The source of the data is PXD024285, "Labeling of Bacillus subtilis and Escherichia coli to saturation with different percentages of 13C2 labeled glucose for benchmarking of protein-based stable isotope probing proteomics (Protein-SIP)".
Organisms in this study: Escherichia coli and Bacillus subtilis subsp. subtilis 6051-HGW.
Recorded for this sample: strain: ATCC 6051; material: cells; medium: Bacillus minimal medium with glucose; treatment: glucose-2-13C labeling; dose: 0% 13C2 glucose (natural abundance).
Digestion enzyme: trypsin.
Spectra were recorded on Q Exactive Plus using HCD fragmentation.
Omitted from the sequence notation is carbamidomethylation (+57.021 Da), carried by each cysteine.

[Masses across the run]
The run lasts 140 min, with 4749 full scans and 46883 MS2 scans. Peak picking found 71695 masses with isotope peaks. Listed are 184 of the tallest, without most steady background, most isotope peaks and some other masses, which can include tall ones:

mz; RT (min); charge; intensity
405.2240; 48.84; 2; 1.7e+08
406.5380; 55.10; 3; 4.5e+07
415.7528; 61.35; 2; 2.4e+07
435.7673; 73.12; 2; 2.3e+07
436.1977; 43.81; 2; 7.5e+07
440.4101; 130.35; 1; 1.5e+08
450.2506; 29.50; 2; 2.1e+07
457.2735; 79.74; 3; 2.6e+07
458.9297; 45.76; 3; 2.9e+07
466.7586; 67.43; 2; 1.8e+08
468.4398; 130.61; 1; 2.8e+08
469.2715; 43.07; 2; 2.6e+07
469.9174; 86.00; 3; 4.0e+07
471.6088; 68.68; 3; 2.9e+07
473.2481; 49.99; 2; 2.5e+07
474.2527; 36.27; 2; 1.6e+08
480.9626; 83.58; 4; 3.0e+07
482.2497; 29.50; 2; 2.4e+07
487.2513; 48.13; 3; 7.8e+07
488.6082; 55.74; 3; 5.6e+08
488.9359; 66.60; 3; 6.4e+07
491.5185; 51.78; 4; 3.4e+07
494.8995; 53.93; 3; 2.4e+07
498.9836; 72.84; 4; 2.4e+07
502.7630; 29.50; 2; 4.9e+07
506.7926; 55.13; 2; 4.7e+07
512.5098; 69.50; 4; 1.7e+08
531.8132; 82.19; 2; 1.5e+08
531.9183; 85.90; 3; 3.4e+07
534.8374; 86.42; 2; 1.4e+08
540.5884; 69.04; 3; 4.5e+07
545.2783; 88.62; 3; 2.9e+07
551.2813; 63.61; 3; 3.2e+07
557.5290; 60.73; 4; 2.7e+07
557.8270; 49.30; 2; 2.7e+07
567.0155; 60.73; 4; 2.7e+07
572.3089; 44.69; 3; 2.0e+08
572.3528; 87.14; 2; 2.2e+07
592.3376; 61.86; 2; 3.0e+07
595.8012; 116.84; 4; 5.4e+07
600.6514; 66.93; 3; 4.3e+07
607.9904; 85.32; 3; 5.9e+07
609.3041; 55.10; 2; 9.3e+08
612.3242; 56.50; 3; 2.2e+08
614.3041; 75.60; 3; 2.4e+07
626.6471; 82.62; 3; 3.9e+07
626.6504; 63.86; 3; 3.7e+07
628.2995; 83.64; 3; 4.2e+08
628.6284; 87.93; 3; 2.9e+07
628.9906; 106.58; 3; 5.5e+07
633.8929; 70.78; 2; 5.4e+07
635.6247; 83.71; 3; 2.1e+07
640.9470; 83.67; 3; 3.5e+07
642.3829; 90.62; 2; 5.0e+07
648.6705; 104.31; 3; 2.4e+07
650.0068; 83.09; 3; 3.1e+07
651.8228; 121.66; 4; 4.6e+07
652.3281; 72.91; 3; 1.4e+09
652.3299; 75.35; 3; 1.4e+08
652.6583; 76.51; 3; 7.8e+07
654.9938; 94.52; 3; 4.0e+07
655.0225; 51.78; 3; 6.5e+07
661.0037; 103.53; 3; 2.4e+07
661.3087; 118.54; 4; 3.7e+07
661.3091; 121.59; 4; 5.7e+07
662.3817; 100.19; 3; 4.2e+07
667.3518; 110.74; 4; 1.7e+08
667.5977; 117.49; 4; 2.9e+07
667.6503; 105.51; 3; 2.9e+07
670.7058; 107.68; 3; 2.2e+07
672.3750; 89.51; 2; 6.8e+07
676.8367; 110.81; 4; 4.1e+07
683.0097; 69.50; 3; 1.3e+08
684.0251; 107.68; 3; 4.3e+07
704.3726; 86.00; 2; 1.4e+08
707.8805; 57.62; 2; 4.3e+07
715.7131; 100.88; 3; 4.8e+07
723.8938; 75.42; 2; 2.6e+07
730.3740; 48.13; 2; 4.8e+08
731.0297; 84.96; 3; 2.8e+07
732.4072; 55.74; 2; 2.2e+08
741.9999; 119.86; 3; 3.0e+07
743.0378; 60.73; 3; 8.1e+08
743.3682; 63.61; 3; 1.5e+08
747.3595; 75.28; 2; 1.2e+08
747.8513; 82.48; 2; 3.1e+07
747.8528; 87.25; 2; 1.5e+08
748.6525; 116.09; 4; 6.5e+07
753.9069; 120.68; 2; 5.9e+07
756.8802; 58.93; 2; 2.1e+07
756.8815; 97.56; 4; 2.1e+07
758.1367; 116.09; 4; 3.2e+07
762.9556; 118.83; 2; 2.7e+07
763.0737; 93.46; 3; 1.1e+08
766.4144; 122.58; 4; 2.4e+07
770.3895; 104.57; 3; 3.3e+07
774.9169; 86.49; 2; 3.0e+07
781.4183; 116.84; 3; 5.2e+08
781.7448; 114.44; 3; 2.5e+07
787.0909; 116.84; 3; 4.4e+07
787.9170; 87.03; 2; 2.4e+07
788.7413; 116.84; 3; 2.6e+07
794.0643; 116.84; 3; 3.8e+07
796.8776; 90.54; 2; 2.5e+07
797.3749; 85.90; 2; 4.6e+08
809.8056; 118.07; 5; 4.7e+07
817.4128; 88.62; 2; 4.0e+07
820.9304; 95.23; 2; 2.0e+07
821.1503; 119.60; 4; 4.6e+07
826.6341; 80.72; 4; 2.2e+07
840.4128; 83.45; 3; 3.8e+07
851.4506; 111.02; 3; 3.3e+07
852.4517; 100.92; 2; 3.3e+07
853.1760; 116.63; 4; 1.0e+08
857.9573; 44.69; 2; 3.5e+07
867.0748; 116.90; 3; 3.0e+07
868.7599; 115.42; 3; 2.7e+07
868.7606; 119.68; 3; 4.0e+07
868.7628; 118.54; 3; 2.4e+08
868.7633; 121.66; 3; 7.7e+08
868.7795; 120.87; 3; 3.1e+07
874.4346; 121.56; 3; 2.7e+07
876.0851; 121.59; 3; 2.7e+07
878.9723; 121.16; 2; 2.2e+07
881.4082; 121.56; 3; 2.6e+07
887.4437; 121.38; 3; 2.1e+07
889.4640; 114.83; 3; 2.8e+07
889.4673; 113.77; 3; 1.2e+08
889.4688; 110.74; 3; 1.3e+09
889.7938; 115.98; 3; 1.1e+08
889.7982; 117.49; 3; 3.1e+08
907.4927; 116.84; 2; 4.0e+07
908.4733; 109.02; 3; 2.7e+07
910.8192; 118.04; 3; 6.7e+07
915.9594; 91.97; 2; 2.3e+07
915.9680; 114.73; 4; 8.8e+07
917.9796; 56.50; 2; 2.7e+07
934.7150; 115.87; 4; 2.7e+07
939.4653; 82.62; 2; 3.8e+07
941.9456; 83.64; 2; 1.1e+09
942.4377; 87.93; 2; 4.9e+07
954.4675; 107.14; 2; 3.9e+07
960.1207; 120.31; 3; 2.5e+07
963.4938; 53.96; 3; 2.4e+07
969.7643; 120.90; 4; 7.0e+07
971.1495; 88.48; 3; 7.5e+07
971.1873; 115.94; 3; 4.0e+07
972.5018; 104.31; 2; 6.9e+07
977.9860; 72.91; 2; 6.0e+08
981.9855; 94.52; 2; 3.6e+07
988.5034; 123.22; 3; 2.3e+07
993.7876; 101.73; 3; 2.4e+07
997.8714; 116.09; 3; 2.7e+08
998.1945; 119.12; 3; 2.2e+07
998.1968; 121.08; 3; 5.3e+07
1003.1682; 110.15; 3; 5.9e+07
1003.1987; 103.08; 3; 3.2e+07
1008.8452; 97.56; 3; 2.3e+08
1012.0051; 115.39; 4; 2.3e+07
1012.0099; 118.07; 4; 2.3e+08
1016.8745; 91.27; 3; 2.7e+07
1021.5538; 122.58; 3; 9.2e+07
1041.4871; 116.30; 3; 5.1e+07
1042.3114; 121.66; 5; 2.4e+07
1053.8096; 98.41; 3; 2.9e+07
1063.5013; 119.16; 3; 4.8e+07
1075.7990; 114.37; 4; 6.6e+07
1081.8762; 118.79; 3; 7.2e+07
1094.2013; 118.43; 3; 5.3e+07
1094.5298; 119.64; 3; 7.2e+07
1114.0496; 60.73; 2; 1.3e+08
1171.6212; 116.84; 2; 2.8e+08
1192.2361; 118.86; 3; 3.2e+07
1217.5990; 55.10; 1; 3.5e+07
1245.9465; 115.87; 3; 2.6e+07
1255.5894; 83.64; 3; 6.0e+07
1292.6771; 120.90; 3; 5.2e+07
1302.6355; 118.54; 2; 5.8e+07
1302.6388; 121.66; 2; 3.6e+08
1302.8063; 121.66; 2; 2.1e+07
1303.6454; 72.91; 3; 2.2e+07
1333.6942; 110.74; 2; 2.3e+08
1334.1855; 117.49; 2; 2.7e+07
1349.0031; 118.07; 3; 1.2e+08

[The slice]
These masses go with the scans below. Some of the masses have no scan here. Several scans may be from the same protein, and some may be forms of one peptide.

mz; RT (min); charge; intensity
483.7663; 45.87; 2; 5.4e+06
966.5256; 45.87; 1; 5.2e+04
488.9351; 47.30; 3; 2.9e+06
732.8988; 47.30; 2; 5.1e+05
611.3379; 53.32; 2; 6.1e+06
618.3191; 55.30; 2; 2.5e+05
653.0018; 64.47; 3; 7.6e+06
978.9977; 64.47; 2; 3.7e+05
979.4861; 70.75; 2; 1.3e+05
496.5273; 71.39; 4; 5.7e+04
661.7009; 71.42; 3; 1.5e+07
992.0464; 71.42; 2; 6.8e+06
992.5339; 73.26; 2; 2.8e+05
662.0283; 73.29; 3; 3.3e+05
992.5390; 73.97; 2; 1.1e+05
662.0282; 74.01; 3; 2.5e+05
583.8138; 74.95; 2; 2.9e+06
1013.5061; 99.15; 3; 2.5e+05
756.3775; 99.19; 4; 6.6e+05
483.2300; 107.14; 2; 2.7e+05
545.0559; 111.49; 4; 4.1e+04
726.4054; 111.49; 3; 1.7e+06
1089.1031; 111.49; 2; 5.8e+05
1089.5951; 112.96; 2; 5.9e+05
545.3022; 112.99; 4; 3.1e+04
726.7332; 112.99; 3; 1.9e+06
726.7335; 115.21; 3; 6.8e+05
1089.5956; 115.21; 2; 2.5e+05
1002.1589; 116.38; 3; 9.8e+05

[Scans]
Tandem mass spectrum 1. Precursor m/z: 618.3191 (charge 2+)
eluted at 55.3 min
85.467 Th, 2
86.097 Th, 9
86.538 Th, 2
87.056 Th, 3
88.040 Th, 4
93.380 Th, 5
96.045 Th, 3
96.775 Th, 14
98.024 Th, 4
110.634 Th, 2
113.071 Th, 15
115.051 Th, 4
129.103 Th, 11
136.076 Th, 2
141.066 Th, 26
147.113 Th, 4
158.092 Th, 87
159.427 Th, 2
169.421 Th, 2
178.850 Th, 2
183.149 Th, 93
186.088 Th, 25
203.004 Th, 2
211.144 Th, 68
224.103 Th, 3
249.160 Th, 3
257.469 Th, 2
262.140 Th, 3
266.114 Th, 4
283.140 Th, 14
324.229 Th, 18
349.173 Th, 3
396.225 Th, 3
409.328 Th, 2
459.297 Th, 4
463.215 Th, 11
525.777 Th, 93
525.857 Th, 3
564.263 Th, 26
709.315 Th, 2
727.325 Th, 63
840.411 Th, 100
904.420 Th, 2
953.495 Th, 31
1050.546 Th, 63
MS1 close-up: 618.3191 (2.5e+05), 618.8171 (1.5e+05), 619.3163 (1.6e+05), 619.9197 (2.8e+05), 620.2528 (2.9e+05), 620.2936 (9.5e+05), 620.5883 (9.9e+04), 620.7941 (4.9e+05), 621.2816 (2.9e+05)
Identified fragments:
147.11,y1 +K
262.14,y2 +D
349.17,y3 +S
463.22,y4 +N
564.26,y5 +T
727.33,y6 +Y
840.41,y7 +L
953.50,y8 +L
1050.55,y9 +P
525.78,y9(2+)
186.09,b2 +NA
283.14,b3 +P
396.23,b4 +L
129.10,y1-H2O
709.32,y6-H2O
266.11,b3-NH3
87.06,a1
158.09,a2
183.15,PL-CO internal
211.14,PL internal
324.23,PLL internal
86.10,L/I immonium
88.04,D immonium
136.08,Y immonium
Top candidate: NAPLLYTNSDK (very strong)
Source protein: N-acetylmuramoyl-L-alanine amidase LytC (lytC, Q02114)

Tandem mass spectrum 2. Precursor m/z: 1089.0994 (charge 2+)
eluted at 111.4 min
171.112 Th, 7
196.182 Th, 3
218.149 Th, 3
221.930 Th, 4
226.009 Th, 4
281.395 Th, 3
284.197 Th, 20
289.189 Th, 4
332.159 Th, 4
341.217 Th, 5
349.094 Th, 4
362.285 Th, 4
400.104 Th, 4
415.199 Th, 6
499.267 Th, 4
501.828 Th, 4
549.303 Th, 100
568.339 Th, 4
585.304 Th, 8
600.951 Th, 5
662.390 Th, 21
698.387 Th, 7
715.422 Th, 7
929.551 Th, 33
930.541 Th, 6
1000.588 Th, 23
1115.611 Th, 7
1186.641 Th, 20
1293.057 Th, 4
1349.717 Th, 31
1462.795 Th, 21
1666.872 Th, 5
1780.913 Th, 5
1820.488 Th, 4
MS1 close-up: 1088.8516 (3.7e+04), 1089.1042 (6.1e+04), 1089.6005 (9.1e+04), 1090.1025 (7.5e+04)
Identified fragments:
218.15,y2 +AK
289.19,y3 +A
549.30,y5 +PY
662.39,y6 +I
929.55,y9 +PAV
1000.59,y10 +A
1115.61,y11 +D
1186.64,y12 +A
1349.72,y13 +Y
1462.80,y14 +L
1666.87,y16 +GF
1780.91,y17 +N
171.11,b2 +AV
284.20,b3 +I
568.34,b6 +LNG
715.42,b7 +F
585.30,y12-NH3(2+)
698.39,b7-NH3
332.16,PYA internal
341.22,ILN internal
Top candidate: AVILNGFLYADAPAVIPYAAK (very strong)
Source protein: N-acetylmuramoyl-L-alanine amidase LytC (lytC, Q02114)

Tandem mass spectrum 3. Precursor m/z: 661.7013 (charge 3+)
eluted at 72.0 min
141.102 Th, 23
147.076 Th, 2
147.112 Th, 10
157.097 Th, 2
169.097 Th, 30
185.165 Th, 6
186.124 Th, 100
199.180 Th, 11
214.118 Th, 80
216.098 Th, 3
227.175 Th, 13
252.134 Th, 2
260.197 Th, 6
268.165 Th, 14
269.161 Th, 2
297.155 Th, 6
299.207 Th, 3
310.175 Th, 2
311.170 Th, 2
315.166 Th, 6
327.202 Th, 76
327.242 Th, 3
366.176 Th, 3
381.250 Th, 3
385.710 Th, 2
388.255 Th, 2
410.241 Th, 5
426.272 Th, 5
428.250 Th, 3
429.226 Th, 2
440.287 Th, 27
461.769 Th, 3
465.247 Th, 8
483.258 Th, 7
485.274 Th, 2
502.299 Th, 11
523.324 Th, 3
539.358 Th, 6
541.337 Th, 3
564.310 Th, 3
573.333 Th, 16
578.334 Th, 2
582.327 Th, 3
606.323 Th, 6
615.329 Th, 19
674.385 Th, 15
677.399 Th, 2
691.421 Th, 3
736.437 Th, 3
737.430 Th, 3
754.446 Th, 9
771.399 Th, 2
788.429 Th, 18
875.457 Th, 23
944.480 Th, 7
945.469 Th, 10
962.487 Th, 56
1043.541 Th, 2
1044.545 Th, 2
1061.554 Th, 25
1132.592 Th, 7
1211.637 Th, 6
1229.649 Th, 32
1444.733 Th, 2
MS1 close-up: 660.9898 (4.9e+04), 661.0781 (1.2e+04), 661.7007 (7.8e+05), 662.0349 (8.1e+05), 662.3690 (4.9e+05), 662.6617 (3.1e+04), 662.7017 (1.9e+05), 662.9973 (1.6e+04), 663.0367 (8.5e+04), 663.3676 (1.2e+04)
Identified fragments:
147.11,y1 +K
260.20,y2 +I
388.26,y3 +Q
502.30,y4 +N
573.33,y5 +A
674.39,y6 +T
788.43,y7 +N
875.46,y8 +S
962.49,y9 +S
1061.55,y10 +V
1132.59,y11 +A
1229.65,y12 +P
615.33,y12(2+)
1444.73,y15 +GGT
214.12,b2 +NV
327.20,b3 +I
440.29,b4 +I
539.36,b5 +V
754.45,b8 +GGT
485.27,y4-NH3
771.40,y7-NH3
385.71,y7-H2O(2+)
429.23,y8-H2O(2+)
944.48,y9-H2O
945.47,y9-NH3
1043.54,y10-H2O
1211.64,y12-H2O
606.32,y12-H2O(2+)
310.18,b3-NH3
736.44,b8-H2O
186.12,a2
299.21,a3
141.10,PA-CO internal
157.10,VG internal
169.10,PA internal
199.18,II-CO internal
216.10,NT internal
227.18,II internal
268.17,PAV internal
315.17,VGGT internal
1044.55,y10-H2O+i
Top candidate: NVIIVGGTPAVSSNTANQIK (very strong)
Source protein: N-acetylmuramoyl-L-alanine amidase LytC (lytC, Q02114)

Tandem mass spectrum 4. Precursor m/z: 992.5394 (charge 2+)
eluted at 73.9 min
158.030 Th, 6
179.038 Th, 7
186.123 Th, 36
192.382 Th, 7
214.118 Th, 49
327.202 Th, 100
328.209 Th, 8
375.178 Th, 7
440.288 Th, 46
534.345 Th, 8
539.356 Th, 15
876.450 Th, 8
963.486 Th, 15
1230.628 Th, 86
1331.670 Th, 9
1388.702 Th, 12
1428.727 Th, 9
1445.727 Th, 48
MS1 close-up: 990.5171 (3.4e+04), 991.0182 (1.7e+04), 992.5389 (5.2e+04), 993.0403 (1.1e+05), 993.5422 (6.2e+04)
Identified fragments:
876.45,y8
963.49,y9 +S
1230.63,y12 +PAV
1331.67,y13 +T
1388.70,y14 +G
1445.73,y15 +G
214.12,b2 +NV
327.20,b3 +I
440.29,b4 +I
539.36,b5 +V
186.12,a2
Top candidate: NVIIVGGTPAVSSNTAN(deam)QIK (weak); alternatively NVIIVGGTPAVSSN(deam)TANQIK (weak)
Source protein: N-acetylmuramoyl-L-alanine amidase LytC (lytC, Q02114)

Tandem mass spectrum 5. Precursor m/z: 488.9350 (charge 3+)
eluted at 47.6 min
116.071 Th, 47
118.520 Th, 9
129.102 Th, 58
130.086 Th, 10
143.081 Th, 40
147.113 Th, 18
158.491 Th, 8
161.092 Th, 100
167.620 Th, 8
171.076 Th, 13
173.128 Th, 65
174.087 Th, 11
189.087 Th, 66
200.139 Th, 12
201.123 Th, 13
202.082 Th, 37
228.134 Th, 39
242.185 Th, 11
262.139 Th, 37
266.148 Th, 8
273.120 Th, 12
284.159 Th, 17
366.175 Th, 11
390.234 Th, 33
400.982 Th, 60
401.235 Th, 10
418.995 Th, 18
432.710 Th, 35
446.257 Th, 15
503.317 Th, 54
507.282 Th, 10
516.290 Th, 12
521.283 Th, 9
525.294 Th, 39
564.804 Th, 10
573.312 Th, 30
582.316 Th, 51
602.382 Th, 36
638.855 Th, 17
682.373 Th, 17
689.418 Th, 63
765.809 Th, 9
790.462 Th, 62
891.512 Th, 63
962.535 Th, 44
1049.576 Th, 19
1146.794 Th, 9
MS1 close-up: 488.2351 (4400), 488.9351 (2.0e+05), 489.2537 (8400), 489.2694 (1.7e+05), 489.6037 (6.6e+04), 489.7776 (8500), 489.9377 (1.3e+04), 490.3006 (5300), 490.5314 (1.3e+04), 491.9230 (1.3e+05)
Identified fragments:
147.11,y1 +K
262.14,y2 +D
390.23,y3 +K
503.32,y4 +I
602.38,y5 +V
689.42,y6 +S
790.46,y7 +T
891.51,y8 +T
446.26,y8(2+)
962.54,y9 +A
1049.58,y10 +S
525.29,y10(2+)
582.32,y11(2+) +N
638.86,y12(2+) +I
682.37,y13(2+) +S
189.09,b2 +TS
129.10,y1-H2O
130.09,y1-NH3
516.29,y10-H2O(2+)
573.31,y11-H2O(2+)
171.08,b2-H2O
284.16,b3-H2O
161.09,a2
173.13,SI-CO internal
174.09,NS-CO internal
200.14,IN-CO internal
201.12,SI internal
202.08,NS internal
228.13,IN internal
242.19,IK internal
273.12,NSA internal
401.24,TSVI internal
Top candidate: TSINSATTSVIKDK (very strong)
Source protein: N-acetylmuramoyl-L-alanine amidase LytC (lytC, Q02114)

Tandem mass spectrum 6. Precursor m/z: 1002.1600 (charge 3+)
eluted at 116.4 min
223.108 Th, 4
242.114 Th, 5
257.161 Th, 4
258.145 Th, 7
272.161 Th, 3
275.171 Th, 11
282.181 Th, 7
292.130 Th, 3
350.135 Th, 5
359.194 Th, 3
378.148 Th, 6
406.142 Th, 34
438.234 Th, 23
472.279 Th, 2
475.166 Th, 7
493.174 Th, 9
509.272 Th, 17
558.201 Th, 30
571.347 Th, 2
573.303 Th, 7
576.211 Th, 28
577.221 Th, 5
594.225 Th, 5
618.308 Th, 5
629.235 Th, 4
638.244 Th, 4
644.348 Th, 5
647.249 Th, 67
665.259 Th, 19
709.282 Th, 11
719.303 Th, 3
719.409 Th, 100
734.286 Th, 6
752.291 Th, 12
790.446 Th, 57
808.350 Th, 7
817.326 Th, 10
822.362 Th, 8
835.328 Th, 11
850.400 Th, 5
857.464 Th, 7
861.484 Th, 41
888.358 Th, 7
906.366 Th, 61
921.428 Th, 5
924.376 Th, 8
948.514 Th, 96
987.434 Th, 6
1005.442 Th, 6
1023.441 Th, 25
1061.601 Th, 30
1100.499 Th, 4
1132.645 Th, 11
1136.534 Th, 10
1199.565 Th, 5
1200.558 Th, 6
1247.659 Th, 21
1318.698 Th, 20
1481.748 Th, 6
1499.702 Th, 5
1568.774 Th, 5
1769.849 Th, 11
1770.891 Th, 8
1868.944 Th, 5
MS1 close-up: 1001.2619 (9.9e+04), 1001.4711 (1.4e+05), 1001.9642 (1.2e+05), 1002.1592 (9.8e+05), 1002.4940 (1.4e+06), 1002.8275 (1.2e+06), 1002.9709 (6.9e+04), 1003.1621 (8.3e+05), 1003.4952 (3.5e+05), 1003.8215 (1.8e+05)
Identified fragments:
275.17,y2 +QK
438.23,y3 +Y
509.27,y4 +A
719.41,y6 +PL
790.45,y7 +A
861.48,y8 +A
948.51,y9 +S
1061.60,y10 +I
1132.65,y11 +A
1247.66,y12 +D
1318.70,y13 +A
1481.75,y14 +Y
1769.85,y18
1868.94,y19 +V
406.14,b3 +(pyro)-QMY
493.17,b4 +S
594.23,b5 +T
665.26,b6 +A
752.29,b7 +S
924.38,b9 +TA
1023.44,b10 +V
1136.53,b11 +I
257.16,y2-H2O
258.15,y2-NH3
475.17,b4-H2O
576.21,b5-H2O
647.25,b6-H2O
734.29,b7-H2O
835.33,b8-H2O
906.37,b9-H2O
1005.44,b10-H2O
378.15,a3
272.16,TAV internal
282.18,APL internal
292.13,YQ internal
350.14,YAD internal
359.19,STAV internal
573.30,PLAYQ internal
Top candidate: (pyro)-QMYSTASTAVIVGGSSYADAISAAPLAYQK (very strong)
Source protein: N-acetylmuramoyl-L-alanine amidase LytC (lytC, Q02114)

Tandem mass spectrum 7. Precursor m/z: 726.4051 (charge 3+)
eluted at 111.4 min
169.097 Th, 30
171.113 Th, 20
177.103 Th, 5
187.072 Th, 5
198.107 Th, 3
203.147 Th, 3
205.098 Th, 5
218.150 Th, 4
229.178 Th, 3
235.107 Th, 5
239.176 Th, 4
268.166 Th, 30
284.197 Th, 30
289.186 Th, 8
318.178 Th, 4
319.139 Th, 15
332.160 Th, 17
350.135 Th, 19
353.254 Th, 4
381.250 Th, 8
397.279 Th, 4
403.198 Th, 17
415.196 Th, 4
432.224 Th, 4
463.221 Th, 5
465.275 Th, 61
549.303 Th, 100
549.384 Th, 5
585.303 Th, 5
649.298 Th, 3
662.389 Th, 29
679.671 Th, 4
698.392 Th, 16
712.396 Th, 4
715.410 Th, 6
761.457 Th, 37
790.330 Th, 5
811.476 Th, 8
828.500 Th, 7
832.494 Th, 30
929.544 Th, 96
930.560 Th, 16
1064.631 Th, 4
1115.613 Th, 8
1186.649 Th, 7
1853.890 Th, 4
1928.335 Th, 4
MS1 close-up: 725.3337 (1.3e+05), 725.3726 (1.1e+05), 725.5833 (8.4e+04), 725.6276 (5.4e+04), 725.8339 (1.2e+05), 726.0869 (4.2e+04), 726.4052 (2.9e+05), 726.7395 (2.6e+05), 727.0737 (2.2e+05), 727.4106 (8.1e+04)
Same neutral mass as scan 2, in a different charge state and at about the same time. Shared peaks include that scan's b7, y2, y3, y5, y6, y9, y11 and y12.
Identified fragments:
218.15,y2 +AK
289.19,y3 +A
549.30,y5 +PY
662.39,y6 +I
761.46,y7 +V
832.49,y8 +A
929.54,y9 +P
465.28,y9(2+)
1115.61,y11 +DA
1186.65,y12 +A
171.11,b2 +AV
284.20,b3 +I
397.28,b4 +L
715.41,b7 +NGF
828.50,b8 +L
698.39,b7-NH3
811.48,b8-NH3
169.10,AP internal
177.10,GF-CO internal
187.07,AD internal
205.10,GF internal
235.11,YA internal
268.17,PAV internal
319.14,NGF internal
332.16,PYA internal
350.14,YAD internal
381.25,PAVI internal
403.20,PYAA internal
432.22,LNGF internal
463.22,LYAD internal
Top candidate: AVILNGFLYADAPAVIPYAAK (very strong)
Source protein: N-acetylmuramoyl-L-alanine amidase LytC (lytC, Q02114)

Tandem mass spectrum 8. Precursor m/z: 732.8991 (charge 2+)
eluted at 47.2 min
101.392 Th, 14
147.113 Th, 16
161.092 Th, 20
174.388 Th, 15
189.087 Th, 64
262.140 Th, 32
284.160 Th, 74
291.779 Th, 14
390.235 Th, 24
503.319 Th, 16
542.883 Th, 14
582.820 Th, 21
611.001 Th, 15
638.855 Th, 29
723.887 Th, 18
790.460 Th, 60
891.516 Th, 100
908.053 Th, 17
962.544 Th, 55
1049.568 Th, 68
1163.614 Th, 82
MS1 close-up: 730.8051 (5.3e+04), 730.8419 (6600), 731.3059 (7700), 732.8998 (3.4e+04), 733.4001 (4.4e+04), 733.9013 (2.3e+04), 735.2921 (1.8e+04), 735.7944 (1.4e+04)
The same neutral mass as scan 5, in a different charge state and at about the same time. Recurring here: scan 5's y1, y2, y3, y4, y7, y8, y9 and y12(2+).
Identified fragments:
147.11,y1 +K
262.14,y2 +D
390.24,y3 +K
503.32,y4 +I
790.46,y7 +TSV
891.52,y8 +T
962.54,y9 +A
1163.61,y11 +NS
638.86,y12(2+) +I
189.09,b2 +TS
284.16,b3-H2O
161.09,a2
723.89,precursor-H2O(2+)
Top candidate: TSINSATTSVIKDK (very strong)
Source protein: N-acetylmuramoyl-L-alanine amidase LytC (lytC, Q02114)

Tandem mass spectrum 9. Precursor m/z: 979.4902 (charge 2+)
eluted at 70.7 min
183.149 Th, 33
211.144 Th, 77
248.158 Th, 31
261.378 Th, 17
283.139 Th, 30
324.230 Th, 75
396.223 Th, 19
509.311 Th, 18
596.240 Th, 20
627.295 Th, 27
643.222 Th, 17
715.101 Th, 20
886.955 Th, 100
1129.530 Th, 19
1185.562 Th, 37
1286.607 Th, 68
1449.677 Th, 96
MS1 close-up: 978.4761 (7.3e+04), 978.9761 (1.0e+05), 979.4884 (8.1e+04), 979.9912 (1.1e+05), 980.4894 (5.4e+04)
Compared with scan 1, this peptide measures about 722.34 Da heavier. The peaks in common include that scan's b3 and b4. Shifted by that mass, divided by the ion's charge: scan 1's y4 to 1185.56 (y10 here), y5 to 1286.61 (y11 here), y6 to 1449.68 (y12 here), y9(2+) to 886.96 (y15(2+) here).
Identified fragments:
248.16,y2 +TK
627.30,y5 +SYE
1185.56,y10
1286.61,y11 +T
1449.68,y12 +Y
886.96,y15(2+) +PLL
283.14,b3 +NAP
396.22,b4 +L
509.31,b5 +L
183.15,PL-CO internal
211.14,PL internal
324.23,PLL internal
Top candidate: NAPLLYTN(deam)SDKLSYETK (moderate)
Source protein: N-acetylmuramoyl-L-alanine amidase LytC (lytC, Q02114), if the peptide is right

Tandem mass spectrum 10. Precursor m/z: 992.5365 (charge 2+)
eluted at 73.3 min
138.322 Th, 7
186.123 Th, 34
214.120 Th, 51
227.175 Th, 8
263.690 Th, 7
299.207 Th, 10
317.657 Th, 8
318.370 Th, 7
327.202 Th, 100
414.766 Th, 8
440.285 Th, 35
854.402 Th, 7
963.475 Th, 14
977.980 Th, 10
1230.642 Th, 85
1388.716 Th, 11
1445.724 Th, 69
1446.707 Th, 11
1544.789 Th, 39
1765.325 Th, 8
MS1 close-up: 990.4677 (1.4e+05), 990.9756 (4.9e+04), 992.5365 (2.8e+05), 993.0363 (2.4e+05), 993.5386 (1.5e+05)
Identified fragments:
963.48,y9
1230.64,y12 +PAV
1388.72,y14 +GT
1445.72,y15 +G
1544.79,y16 +V
214.12,b2 +NV
327.20,b3 +I
440.29,b4 +I
186.12,a2
299.21,a3
227.18,II internal
Top candidate: NVIIVGGTPAVSSNTAN(deam)QIK (weak); alternatively NVIIVGGTPAVSSN(deam)TANQIK (weak)
Source protein: N-acetylmuramoyl-L-alanine amidase LytC (lytC, Q02114), if the peptide is right

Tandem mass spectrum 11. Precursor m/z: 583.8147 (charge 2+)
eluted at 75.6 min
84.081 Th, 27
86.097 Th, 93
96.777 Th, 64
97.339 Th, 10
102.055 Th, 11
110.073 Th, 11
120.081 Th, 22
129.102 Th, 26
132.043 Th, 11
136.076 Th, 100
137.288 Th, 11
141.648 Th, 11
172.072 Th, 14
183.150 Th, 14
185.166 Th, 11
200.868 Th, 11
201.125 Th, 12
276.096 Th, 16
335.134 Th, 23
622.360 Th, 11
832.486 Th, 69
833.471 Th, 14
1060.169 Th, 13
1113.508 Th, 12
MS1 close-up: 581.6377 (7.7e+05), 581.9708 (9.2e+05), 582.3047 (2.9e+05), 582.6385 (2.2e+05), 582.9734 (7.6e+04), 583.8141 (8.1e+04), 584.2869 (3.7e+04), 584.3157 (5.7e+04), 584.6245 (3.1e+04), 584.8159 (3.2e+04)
Identified fragments:
622.36,y5
832.49,y7 +PI
172.07,b2 +NG
335.13,b3 +Y
129.10,y1-H2O
84.08,K-NH3 immonium
86.10,L/I immonium
120.08,F immonium
136.08,Y immonium
Top candidate: NGYPILFTNK (strong)
Source protein: N-acetylmuramoyl-L-alanine amidase LytC (lytC, Q02114)

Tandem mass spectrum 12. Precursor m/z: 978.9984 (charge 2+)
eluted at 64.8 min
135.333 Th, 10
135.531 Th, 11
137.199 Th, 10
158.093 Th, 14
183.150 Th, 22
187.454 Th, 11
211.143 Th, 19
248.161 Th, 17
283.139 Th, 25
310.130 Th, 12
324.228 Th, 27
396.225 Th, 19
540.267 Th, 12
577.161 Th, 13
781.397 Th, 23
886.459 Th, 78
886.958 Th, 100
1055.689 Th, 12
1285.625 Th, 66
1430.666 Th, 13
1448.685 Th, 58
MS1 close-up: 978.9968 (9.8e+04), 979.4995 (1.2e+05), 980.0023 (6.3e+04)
Against scan 1, the neutral mass is about 721.36 Da heavier. Shared peaks include scan 1's b3 and b4. Shifted by that mass, divided by the ion's charge: that scan's y5 to 1285.63 (y11 here), y6 to 1448.69 (y12 here), y9(2+) to 886.46 (y15(2+) here).
Identified fragments:
248.16,y2 +TK
540.27,y4 +YE
1285.63,y11
1448.69,y12 +Y
781.40,y13(2+) +L
886.46,y15(2+) +PL
283.14,b3 +NAP
396.23,b4 +L
1430.67,y12-H2O
158.09,a2
183.15,PL-CO internal
211.14,PL internal
324.23,PLL internal
886.96,y15(2+)+i
Top candidate: NAPLLYTNSDKLSYETK (strong)
Source protein: N-acetylmuramoyl-L-alanine amidase LytC (lytC, Q02114)

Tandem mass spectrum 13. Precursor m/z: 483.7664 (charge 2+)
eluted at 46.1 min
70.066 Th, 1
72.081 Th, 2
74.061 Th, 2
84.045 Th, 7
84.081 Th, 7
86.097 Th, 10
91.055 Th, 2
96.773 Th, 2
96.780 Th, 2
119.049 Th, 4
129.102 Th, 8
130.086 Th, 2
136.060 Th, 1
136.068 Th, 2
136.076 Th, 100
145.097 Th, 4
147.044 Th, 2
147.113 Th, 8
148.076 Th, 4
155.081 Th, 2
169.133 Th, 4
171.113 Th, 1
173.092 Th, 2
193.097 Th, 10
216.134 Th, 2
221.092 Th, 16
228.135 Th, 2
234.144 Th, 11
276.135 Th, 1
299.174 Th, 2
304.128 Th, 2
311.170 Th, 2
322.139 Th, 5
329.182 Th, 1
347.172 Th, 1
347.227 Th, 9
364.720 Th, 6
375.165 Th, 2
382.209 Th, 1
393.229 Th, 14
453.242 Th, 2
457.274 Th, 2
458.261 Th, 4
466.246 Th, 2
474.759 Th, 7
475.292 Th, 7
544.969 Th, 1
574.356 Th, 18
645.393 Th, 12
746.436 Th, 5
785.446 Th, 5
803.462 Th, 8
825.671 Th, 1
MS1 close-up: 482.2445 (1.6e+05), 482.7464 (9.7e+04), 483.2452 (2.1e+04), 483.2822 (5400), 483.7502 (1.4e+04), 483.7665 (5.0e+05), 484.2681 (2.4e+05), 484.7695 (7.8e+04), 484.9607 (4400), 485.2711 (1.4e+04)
Identified fragments:
147.11,y1 +K
234.14,y2 +S
347.23,y3 +I
475.29,y4 +Q
574.36,y5 +V
645.39,y6 +A
746.44,y7 +T
803.46,y8 +G
221.09,b2 +YG
322.14,b3 +T
129.10,y1-H2O
130.09,y1-NH3
216.13,y2-H2O
457.27,y4-H2O
458.26,y4-NH3
364.72,y7-H2O(2+)
785.45,y8-H2O
393.23,y8-H2O(2+)
304.13,b3-H2O
375.17,b4-H2O
193.10,a2
474.76,precursor-H2O(2+)
145.10,TA-CO internal
155.08,TA-H2O internal
171.11,AV internal
173.09,TA internal
228.14,VQ internal
311.17,QIS-H2O internal
329.18,QIS internal
72.08,V immonium
74.06,T immonium
84.05,Q-NH3 immonium
84.08,K-NH3 immonium
86.10,L/I immonium
136.08,Y immonium
Top candidate: YGTAVQISK (very strong)
Source protein: N-acetylmuramoyl-L-alanine amidase LytC (lytC, Q02114)

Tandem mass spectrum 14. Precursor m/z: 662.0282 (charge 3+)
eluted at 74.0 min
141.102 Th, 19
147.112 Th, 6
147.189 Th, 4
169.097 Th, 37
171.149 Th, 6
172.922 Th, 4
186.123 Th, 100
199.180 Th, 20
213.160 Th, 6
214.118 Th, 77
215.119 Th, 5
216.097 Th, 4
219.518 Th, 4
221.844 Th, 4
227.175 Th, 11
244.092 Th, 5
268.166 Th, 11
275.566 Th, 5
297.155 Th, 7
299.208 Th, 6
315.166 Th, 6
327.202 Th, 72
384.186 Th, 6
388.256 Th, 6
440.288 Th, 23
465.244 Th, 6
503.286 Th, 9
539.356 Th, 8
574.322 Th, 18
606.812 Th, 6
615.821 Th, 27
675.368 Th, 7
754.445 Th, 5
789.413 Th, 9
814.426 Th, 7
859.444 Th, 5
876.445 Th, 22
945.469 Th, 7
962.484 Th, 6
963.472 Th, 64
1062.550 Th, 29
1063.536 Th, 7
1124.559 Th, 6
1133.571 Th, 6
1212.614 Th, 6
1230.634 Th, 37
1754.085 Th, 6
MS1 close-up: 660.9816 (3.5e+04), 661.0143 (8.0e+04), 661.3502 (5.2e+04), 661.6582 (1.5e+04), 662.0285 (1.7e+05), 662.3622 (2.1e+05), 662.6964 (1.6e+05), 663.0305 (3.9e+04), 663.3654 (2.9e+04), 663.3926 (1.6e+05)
Against scan 3, this peptide measures about 0.98 Da heavier. Shared peaks include that scan's b2, b3, b4, b5, b8, y1 and y3. Moved by the same mass: scan 3's y4 to 503.29, y5 to 574.32, y6 to 675.37, y7 to 789.41, y8 to 876.45.
Identified fragments:
147.11,y1 +K
388.26,y3 +QI
503.29,y4 +N(deam)
574.32,y5 +A
675.37,y6 +T
789.41,y7 +N
876.45,y8 +S
963.47,y9 +S
1062.55,y10 +V
1133.57,y11 +A
1230.63,y12 +P
615.82,y12(2+)
214.12,b2 +NV
327.20,b3 +I
440.29,b4 +I
539.36,b5 +V
754.45,b8 +GGT
945.47,y9-H2O
1212.61,y12-H2O
606.81,y12-H2O(2+)
186.12,a2
299.21,a3
141.10,PA-CO internal
169.10,PA internal
199.18,II-CO internal
213.16,VI internal
216.10,NT internal
227.18,II internal
244.09,N(deam)Q internal
268.17,PAV internal
315.17,VGGT internal
Top candidate: NVIIVGGTPAVSSNTAN(deam)QIK (very strong)
Source protein: N-acetylmuramoyl-L-alanine amidase LytC (lytC, Q02114)

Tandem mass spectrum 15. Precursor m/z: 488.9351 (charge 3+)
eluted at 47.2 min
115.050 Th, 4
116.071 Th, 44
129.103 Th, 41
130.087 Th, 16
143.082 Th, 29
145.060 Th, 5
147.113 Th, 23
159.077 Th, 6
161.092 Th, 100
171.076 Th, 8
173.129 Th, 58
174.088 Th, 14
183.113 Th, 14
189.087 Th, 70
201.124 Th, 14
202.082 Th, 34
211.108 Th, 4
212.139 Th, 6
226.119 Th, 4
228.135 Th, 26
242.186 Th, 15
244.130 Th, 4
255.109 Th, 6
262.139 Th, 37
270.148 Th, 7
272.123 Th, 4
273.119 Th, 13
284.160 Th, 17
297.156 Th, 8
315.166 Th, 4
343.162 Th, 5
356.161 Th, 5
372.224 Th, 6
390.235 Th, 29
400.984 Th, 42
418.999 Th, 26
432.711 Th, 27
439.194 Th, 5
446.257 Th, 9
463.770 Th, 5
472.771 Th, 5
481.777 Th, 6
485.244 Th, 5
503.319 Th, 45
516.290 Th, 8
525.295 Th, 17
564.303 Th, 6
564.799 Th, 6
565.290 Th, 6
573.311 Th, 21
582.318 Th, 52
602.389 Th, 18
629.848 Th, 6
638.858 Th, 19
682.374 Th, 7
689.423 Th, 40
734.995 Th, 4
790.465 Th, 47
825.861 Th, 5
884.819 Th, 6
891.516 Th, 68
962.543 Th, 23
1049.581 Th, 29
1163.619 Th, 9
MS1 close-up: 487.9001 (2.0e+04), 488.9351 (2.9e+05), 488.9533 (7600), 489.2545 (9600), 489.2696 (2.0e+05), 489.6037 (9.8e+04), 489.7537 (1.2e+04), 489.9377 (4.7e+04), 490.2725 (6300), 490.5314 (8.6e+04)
Same neutral mass as scan 8, in a different charge state and at about the same time. Recurring here: scan 8's y2, y3, y4, y7, y8, y9, y11 and y12(2+).
Identified fragments:
147.11,y1 +K
262.14,y2 +D
390.24,y3 +K
503.32,y4 +I
602.39,y5 +V
689.42,y6 +S
790.47,y7 +T
891.52,y8 +T
446.26,y8(2+)
962.54,y9 +A
481.78,y9(2+)
1049.58,y10 +S
525.30,y10(2+)
1163.62,y11 +N
582.32,y11(2+)
638.86,y12(2+) +I
682.37,y13(2+) +S
189.09,b2 +TS
129.10,y1-H2O
130.09,y1-NH3
244.13,y2-H2O
372.22,y3-H2O
472.77,y9-H2O(2+)
516.29,y10-H2O(2+)
573.31,y11-H2O(2+)
629.85,y12-H2O(2+)
171.08,b2-H2O
284.16,b3-H2O
161.09,a2
159.08,SA internal
173.13,SI-CO internal
174.09,NS-CO internal
183.11,SI-H2O internal
201.12,SI internal
202.08,NS internal
228.14,IN internal
242.19,IK internal
255.11,NSA-H2O internal
273.12,NSA internal
297.16,SIN-H2O internal
315.17,SIN internal
Top candidate: TSINSATTSVIKDK (very strong)
Source protein: N-acetylmuramoyl-L-alanine amidase LytC (lytC, Q02114)

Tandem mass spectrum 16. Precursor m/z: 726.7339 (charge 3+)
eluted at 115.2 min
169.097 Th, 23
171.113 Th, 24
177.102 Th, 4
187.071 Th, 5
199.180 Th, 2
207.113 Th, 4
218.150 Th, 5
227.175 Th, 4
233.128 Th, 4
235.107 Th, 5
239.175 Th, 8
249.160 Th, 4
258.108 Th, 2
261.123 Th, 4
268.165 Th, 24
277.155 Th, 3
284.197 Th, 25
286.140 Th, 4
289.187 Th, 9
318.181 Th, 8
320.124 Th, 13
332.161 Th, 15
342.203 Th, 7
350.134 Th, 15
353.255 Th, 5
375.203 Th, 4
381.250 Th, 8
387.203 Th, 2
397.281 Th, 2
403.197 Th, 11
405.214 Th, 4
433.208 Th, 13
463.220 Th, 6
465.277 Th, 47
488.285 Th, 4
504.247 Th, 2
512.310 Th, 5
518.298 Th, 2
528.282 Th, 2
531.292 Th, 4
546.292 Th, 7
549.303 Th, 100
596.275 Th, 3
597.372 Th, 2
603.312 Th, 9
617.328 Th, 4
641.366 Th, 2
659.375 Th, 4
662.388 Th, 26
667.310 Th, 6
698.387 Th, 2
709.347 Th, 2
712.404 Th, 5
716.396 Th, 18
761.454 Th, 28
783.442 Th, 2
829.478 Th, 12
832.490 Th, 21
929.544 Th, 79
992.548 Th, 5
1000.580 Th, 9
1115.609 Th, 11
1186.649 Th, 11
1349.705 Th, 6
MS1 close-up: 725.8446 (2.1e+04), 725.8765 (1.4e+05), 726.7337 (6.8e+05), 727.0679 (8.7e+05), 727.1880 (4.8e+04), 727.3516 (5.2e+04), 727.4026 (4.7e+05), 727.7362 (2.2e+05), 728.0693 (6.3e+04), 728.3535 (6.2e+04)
Relative to scan 7, this peptide measures about 0.99 Da heavier. Recurring here: scan 7's y5, y6, y7, y8, y9, y9(2+), y11 and y12. Shifted by that mass: scan 7's b7 to 716.40, b8 to 829.48.
Identified fragments:
218.15,y2 +AK
289.19,y3 +A
549.30,y5 +PY
662.39,y6 +I
761.45,y7 +V
832.49,y8 +A
929.54,y9 +P
465.28,y9(2+)
1000.58,y10 +A
1115.61,y11 +D
1186.65,y12 +A
1349.71,y13 +Y
171.11,b2 +AV
284.20,b3 +I
397.28,b4 +L
512.31,b5 +N(deam)
716.40,b7 +GF
829.48,b8 +L
992.55,b9 +Y
698.39,b7-H2O
169.10,AP internal
187.07,AD internal
199.18,IL-CO internal
207.11,YA-CO internal
227.18,IL internal
233.13,PY-CO internal
235.11,YA internal
249.16,LY-CO internal
258.11,ADA internal
261.12,PY internal
268.17,PAV internal
277.16,LY internal
286.14,LN(deam)G internal
318.18,GFL internal
320.12,N(deam)GF internal
332.16,PYA internal
342.20,ILN(deam) internal
350.13,YAD internal
381.25,PAVI internal
403.20,PYAA internal
433.21,LN(deam)GF internal
463.22,LYAD internal
641.37,PAVIPY internal
Top candidate: AVILN(deam)GFLYADAPAVIPYAAK (very strong)
Source protein: N-acetylmuramoyl-L-alanine amidase LytC (lytC, Q02114)

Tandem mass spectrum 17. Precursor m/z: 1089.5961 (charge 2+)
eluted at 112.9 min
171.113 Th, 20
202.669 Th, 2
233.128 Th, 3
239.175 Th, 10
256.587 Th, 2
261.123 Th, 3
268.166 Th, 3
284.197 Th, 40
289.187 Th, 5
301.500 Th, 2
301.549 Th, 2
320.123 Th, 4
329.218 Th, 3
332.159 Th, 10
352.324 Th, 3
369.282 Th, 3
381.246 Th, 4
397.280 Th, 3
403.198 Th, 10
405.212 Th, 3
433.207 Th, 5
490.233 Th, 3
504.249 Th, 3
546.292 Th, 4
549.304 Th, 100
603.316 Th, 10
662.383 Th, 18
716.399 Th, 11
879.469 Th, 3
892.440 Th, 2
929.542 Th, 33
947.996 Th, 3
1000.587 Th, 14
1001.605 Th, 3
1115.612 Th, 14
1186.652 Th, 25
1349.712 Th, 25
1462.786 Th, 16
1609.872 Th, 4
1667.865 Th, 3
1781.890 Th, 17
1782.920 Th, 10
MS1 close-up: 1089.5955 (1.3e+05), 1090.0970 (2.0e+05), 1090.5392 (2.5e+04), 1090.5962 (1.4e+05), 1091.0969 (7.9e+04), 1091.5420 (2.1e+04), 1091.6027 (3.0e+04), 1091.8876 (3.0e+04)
The same neutral mass as scan 16, in a different charge state, but 2 min earlier. The peaks in common include scan 16's y3, y5, y6, y9, y10, y11, y12 and y13.
Identified fragments:
289.19,y3 +AAK
549.30,y5 +PY
662.38,y6 +I
929.54,y9 +PAV
1000.59,y10 +A
1115.61,y11 +D
1186.65,y12 +A
1349.71,y13 +Y
1462.79,y14 +L
1609.87,y15 +F
1781.89,y17 +N(deam)G
948.00,y18(2+) +L
171.11,b2 +AV
284.20,b3 +I
397.28,b4 +L
716.40,b7 +N(deam)GF
233.13,PY-CO internal
261.12,PY internal
268.17,PAV internal
320.12,N(deam)GF internal
332.16,PYA internal
403.20,PYAA internal
433.21,LN(deam)GF internal
Top candidate: AVILN(deam)GFLYADAPAVIPYAAK (strong)
Source protein: N-acetylmuramoyl-L-alanine amidase LytC (lytC, Q02114)

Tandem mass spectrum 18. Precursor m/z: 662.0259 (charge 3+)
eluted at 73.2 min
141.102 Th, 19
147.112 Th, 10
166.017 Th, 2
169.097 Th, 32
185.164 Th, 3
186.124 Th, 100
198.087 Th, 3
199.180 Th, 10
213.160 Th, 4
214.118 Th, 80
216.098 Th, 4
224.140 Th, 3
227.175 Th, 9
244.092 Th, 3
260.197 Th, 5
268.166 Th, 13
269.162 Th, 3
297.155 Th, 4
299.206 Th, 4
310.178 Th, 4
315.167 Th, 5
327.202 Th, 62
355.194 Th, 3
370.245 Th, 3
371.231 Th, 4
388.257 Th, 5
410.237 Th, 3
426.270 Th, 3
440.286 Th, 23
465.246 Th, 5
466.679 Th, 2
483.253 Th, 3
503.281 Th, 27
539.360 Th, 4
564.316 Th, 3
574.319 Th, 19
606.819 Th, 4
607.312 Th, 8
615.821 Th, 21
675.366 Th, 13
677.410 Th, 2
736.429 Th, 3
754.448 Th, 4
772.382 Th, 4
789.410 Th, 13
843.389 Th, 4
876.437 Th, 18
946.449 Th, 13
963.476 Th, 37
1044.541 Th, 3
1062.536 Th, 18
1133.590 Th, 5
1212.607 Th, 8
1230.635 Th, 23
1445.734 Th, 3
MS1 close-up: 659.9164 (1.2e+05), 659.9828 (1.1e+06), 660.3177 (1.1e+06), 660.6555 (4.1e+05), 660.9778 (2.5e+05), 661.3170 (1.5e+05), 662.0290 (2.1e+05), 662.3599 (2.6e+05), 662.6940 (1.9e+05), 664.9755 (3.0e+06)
Same precursor as scan 14. The peaks in common include that scan's y6, y7, y8, y9, y10, y11, y12 and y12(2+).
Identified fragments:
147.11,y1 +K
260.20,y2 +I
388.26,y3 +Q
503.28,y4 +N(deam)
574.32,y5 +A
675.37,y6 +T
789.41,y7 +N
876.44,y8 +S
963.48,y9 +S
1062.54,y10 +V
1133.59,y11 +A
1230.64,y12 +P
615.82,y12(2+)
1445.73,y15 +GGT
214.12,b2 +NV
327.20,b3 +I
440.29,b4 +I
539.36,b5 +V
754.45,b8 +GGT
370.25,y3-H2O
371.23,y3-NH3
772.38,y7-NH3
946.45,y9-NH3
1044.54,y10-H2O
1212.61,y12-H2O
606.82,y12-H2O(2+)
607.31,y12-NH3(2+)
310.18,b3-NH3
736.43,b8-H2O
186.12,a2
299.21,a3
141.10,PA-CO internal
169.10,PA internal
185.16,VI-CO internal
198.09,NT-H2O internal
199.18,II-CO internal
213.16,VI internal
216.10,NT internal
227.18,II internal
244.09,N(deam)Q internal
268.17,PAV internal
315.17,VGGT internal
Top candidate: NVIIVGGTPAVSSNTAN(deam)QIK (very strong)
Source protein: N-acetylmuramoyl-L-alanine amidase LytC (lytC, Q02114)

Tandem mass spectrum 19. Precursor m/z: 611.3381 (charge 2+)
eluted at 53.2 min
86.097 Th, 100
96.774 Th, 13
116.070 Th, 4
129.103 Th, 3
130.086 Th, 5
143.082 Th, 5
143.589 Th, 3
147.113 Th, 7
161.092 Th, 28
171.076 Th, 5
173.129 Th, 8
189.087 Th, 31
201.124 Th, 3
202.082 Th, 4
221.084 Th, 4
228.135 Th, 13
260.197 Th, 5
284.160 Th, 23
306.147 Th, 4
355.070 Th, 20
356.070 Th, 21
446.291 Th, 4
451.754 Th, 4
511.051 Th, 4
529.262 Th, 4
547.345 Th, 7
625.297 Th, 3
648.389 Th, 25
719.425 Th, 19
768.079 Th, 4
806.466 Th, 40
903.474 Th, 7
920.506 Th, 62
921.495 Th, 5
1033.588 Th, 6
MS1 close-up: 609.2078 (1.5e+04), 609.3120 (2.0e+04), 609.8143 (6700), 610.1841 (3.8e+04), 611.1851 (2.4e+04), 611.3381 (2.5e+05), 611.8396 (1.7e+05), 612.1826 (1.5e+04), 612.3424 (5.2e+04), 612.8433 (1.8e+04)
Compared with scan 5, the neutral mass is about 243.12 Da lighter. Recurring here: scan 5's b2 and y1. Moved by the same mass: that scan's y4 to 260.20 (y2 here), y7 to 547.35 (y5 here), y8 to 648.39 (y6 here), y9 to 719.43 (y7 here), y10 to 806.47 (y8 here).
Identified fragments:
147.11,y1 +K
260.20,y2 +I
547.35,y5 +TSV
648.39,y6 +T
719.43,y7 +A
806.47,y8 +S
920.51,y9 +N
1033.59,y10 +I
189.09,b2 +TS
129.10,y1-H2O
130.09,y1-NH3
903.47,y9-NH3
451.75,y9-H2O(2+)
171.08,b2-H2O
284.16,b3-H2O
161.09,a2
173.13,SI-CO internal
201.12,SI internal
202.08,NS internal
228.14,IN internal
86.10,L/I immonium
Top candidate: TSINSATTSVIK (very strong)
Source protein: N-acetylmuramoyl-L-alanine amidase LytC (lytC, Q02114)

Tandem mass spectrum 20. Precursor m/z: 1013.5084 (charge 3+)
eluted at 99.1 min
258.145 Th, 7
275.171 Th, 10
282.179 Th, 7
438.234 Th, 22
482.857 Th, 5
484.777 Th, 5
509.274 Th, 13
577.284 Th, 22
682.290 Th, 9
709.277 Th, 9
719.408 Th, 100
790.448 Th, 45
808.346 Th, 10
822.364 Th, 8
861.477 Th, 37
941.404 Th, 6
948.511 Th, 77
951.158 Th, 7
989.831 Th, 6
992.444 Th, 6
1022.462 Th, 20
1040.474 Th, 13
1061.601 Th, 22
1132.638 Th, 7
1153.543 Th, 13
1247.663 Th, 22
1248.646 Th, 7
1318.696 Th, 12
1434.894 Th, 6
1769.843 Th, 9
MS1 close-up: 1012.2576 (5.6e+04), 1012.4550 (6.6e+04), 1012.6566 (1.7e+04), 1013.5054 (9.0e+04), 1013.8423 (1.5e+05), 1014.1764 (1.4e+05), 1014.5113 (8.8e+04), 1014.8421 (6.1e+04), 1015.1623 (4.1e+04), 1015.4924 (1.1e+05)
Identified fragments:
275.17,y2 +QK
438.23,y3 +Y
509.27,y4 +A
719.41,y6 +PL
790.45,y7 +A
861.48,y8 +A
948.51,y9 +S
1061.60,y10 +I
1132.64,y11 +A
1247.66,y12 +D
1318.70,y13 +A
1769.84,y18
258.15,y2-NH3
822.36,b8-CH4SO
282.18,APL internal
Top candidate: QM(ox)YSTASTAVIVGGSSYADAISAAPLAYQK with an M+1 precursor (strong)
Source protein: N-acetylmuramoyl-L-alanine amidase LytC (lytC, Q02114)

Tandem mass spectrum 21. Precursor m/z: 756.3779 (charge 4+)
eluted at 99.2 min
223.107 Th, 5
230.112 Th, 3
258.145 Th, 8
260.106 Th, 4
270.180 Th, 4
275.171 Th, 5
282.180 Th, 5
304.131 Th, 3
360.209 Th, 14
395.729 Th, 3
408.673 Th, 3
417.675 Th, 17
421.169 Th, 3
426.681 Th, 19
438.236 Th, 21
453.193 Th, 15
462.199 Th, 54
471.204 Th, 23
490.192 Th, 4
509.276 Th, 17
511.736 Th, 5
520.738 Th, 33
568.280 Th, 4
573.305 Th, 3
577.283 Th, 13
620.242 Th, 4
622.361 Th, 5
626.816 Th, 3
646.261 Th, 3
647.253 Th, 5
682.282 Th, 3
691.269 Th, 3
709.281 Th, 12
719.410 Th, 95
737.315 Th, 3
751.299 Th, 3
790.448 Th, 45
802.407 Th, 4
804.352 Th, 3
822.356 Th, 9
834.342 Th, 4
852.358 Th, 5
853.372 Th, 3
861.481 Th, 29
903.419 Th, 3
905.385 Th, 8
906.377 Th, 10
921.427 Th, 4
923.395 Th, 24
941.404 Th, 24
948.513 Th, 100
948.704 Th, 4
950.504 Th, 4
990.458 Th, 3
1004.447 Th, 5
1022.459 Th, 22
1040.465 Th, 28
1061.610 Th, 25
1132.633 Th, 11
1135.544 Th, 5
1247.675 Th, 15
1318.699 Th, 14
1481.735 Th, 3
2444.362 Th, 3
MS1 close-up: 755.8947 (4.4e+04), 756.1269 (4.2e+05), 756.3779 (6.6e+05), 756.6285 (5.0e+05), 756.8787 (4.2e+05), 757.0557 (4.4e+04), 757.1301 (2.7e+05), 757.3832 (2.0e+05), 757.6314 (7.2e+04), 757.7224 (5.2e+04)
Identified fragments:
275.17,y2 +QK
438.24,y3 +Y
509.28,y4 +A
622.36,y5 +L
719.41,y6 +P
360.21,y6(2+)
790.45,y7 +A
395.73,y7(2+)
861.48,y8 +A
948.51,y9 +S
1061.61,y10 +I
1132.63,y11 +A
1247.68,y12 +D
1318.70,y13 +A
1481.74,y14 +Y
260.11,b2 +QM
682.28,b6
941.40,b9 +STA
1040.47,b10 +V
258.15,y2-NH3
751.30,b7-H2O
852.36,b8-H2O
923.40,b9-H2O
1022.46,b10-H2O
1135.54,b11-H2O
230.11,SAA internal
270.18,IVG internal
282.18,APL internal
421.17,YADA internal
573.31,PLAYQ internal
Top candidate: QMYSTASTAVIVGGSSYADAISAAPLAYQK with an M+1 precursor (very strong)
Source protein: N-acetylmuramoyl-L-alanine amidase LytC (lytC, Q02114)

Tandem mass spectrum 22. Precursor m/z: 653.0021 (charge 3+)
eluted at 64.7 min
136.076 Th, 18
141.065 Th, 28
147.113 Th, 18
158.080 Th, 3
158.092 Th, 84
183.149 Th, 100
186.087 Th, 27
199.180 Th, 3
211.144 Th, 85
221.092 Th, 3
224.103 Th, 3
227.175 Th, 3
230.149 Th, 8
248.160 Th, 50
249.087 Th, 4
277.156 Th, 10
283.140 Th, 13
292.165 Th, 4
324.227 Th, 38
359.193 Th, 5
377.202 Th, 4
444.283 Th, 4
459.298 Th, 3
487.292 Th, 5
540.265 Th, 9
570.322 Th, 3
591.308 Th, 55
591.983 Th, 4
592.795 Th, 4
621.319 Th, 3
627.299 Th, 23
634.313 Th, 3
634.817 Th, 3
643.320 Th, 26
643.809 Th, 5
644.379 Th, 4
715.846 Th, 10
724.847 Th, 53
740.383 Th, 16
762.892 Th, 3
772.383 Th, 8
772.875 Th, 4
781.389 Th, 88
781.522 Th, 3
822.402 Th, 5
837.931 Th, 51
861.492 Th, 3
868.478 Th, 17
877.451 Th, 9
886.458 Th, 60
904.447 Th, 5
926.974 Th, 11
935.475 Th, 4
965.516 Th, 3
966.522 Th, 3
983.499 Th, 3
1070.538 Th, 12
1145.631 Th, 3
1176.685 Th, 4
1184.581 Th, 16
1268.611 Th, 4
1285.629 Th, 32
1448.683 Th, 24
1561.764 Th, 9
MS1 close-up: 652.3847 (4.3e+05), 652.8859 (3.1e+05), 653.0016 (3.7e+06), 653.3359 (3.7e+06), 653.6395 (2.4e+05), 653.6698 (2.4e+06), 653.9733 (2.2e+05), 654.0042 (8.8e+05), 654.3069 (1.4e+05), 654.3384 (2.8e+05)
Same neutral mass as scan 12, in a different charge state and at about the same time. The peaks in common include scan 12's b3, y2, y4, y11, y12, y13(2+) and y15(2+).
Identified fragments:
147.11,y1 +K
248.16,y2 +T
377.20,y3 +E
540.27,y4 +Y
627.30,y5 +S
740.38,y6 +L
868.48,y7 +K
983.50,y8 +D
1070.54,y9 +S
1184.58,y10 +N
592.80,y10(2+)
1285.63,y11 +T
643.32,y11(2+)
1448.68,y12 +Y
724.85,y12(2+)
1561.76,y13 +L
781.39,y13(2+)
837.93,y14(2+) +L
886.46,y15(2+) +P
591.31,y15(3+)
186.09,b2 +NA
283.14,b3 +P
230.15,y2-H2O
359.19,y3-H2O
1268.61,y11-NH3
634.31,y11-H2O(2+)
715.85,y12-H2O(2+)
772.38,y13-H2O(2+)
772.88,y13-NH3(2+)
877.45,y15-H2O(2+)
158.09,a2
183.15,PL-CO internal
199.18,LL-CO internal
211.14,PL internal
227.18,LL internal
277.16,LY internal
324.23,PLL internal
487.29,PLLY internal
136.08,Y immonium
634.82,y11-H2O(2+)+i
Top candidate: NAPLLYTNSDKLSYETK (very strong)
Source protein: N-acetylmuramoyl-L-alanine amidase LytC (lytC, Q02114)

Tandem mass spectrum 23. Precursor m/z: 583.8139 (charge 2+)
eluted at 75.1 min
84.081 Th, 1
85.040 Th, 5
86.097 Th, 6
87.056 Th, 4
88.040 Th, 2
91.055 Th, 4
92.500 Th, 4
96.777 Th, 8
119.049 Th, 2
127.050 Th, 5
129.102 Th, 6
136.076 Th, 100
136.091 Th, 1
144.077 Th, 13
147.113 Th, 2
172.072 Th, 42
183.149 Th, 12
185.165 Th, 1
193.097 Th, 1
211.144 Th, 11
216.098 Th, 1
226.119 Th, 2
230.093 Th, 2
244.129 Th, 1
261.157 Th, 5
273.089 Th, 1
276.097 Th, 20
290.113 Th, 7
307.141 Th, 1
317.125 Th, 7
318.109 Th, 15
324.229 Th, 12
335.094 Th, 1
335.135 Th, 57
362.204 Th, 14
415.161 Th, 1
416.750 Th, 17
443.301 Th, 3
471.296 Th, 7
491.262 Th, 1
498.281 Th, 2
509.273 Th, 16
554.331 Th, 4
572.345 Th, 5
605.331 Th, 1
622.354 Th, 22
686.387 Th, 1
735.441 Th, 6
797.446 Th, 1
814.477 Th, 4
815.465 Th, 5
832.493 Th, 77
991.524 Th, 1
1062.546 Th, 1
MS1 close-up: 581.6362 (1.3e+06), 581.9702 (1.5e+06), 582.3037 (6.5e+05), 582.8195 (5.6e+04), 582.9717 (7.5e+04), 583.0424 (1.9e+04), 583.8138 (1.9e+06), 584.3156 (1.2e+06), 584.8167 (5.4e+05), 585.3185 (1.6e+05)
Same precursor as scan 11 and at about the same time. Recurring here: that scan's b2, b3, y5 and y7.
Identified fragments:
147.11,y1 +K
261.16,y2 +N
362.20,y3 +T
509.27,y4 +F
622.35,y5 +L
735.44,y6 +I
832.49,y7 +P
416.75,y7(2+)
498.28,y8(2+) +Y
172.07,b2 +NG
335.14,b3 +Y
129.10,y1-H2O
244.13,y2-NH3
491.26,y4-H2O
605.33,y5-NH3
814.48,y7-H2O
815.47,y7-NH3
317.13,b3-H2O
318.11,b3-NH3
415.16,b4-NH3
87.06,a1
144.08,a2
307.14,a3
183.15,PI-CO internal
211.14,PI internal
216.10,TN internal
324.23,PIL internal
471.30,PILF internal
572.35,PILFT internal
686.39,PILFTN internal
84.08,K-NH3 immonium
86.10,L/I immonium
136.08,Y immonium
Top candidate: NGYPILFTNK (very strong)
Source protein: N-acetylmuramoyl-L-alanine amidase LytC (lytC, Q02114)

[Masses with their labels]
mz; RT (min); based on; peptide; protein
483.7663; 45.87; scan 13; YGTAVQISK; lytC
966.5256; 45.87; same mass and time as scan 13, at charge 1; YGTAVQISK; lytC
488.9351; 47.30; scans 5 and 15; TSINSATTSVIKDK; lytC
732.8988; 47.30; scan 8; TSINSATTSVIKDK; lytC
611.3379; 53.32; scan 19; TSINSATTSVIK; lytC
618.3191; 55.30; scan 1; NAPLLYTNSDK; lytC
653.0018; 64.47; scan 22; NAPLLYTNSDKLSYETK; lytC
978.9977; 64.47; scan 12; NAPLLYTNSDKLSYETK; lytC
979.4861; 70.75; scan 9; NAPLLYTN(deam)SDKLSYETK (uncertain); lytC, if the peptide is right
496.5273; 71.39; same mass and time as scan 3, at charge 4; NVIIVGGTPAVSSNTANQIK; lytC
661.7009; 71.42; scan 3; NVIIVGGTPAVSSNTANQIK; lytC
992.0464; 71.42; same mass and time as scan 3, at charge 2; NVIIVGGTPAVSSNTANQIK; lytC
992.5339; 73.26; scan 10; NVIIVGGTPAVSSNTAN(deam)QIK (only a guess); lytC, if the peptide is right
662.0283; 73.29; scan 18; NVIIVGGTPAVSSNTAN(deam)QIK; lytC
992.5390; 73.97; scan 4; NVIIVGGTPAVSSNTAN(deam)QIK (site uncertain); lytC
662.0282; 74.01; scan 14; NVIIVGGTPAVSSNTAN(deam)QIK; lytC
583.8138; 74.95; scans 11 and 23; NGYPILFTNK; lytC
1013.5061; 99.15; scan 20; QM(ox)YSTASTAVIVGGSSYADAISAAPLAYQK with an M+1 precursor; lytC
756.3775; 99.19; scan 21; QMYSTASTAVIVGGSSYADAISAAPLAYQK with an M+1 precursor; lytC
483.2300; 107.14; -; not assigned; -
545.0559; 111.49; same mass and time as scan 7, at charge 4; AVILNGFLYADAPAVIPYAAK; lytC
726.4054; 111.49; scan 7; AVILNGFLYADAPAVIPYAAK; lytC
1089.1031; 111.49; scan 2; AVILNGFLYADAPAVIPYAAK; lytC
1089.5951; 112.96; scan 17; AVILN(deam)GFLYADAPAVIPYAAK; lytC
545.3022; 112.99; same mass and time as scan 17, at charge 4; AVILN(deam)GFLYADAPAVIPYAAK; lytC
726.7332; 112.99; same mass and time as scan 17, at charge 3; AVILN(deam)GFLYADAPAVIPYAAK; lytC
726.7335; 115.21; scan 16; AVILN(deam)GFLYADAPAVIPYAAK; lytC
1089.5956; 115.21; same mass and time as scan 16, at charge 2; AVILN(deam)GFLYADAPAVIPYAAK; lytC
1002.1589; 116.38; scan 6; (pyro)-QMYSTASTAVIVGGSSYADAISAAPLAYQK; lytC

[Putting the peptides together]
- Scans 1, 2, 3, 4, 5, 6, 7, 8, 11, 12, 13, 14, 15, 16, 17, 18, 19, 20, 21, 22 and 23: 9 peptides of N-acetylmuramoyl-L-alanine amidase LytC (lytC, Q02114). These scans cover residues 37-92, 102-121 and 152-196 of its 496 residues. Scans 9 and 10 may belong here too.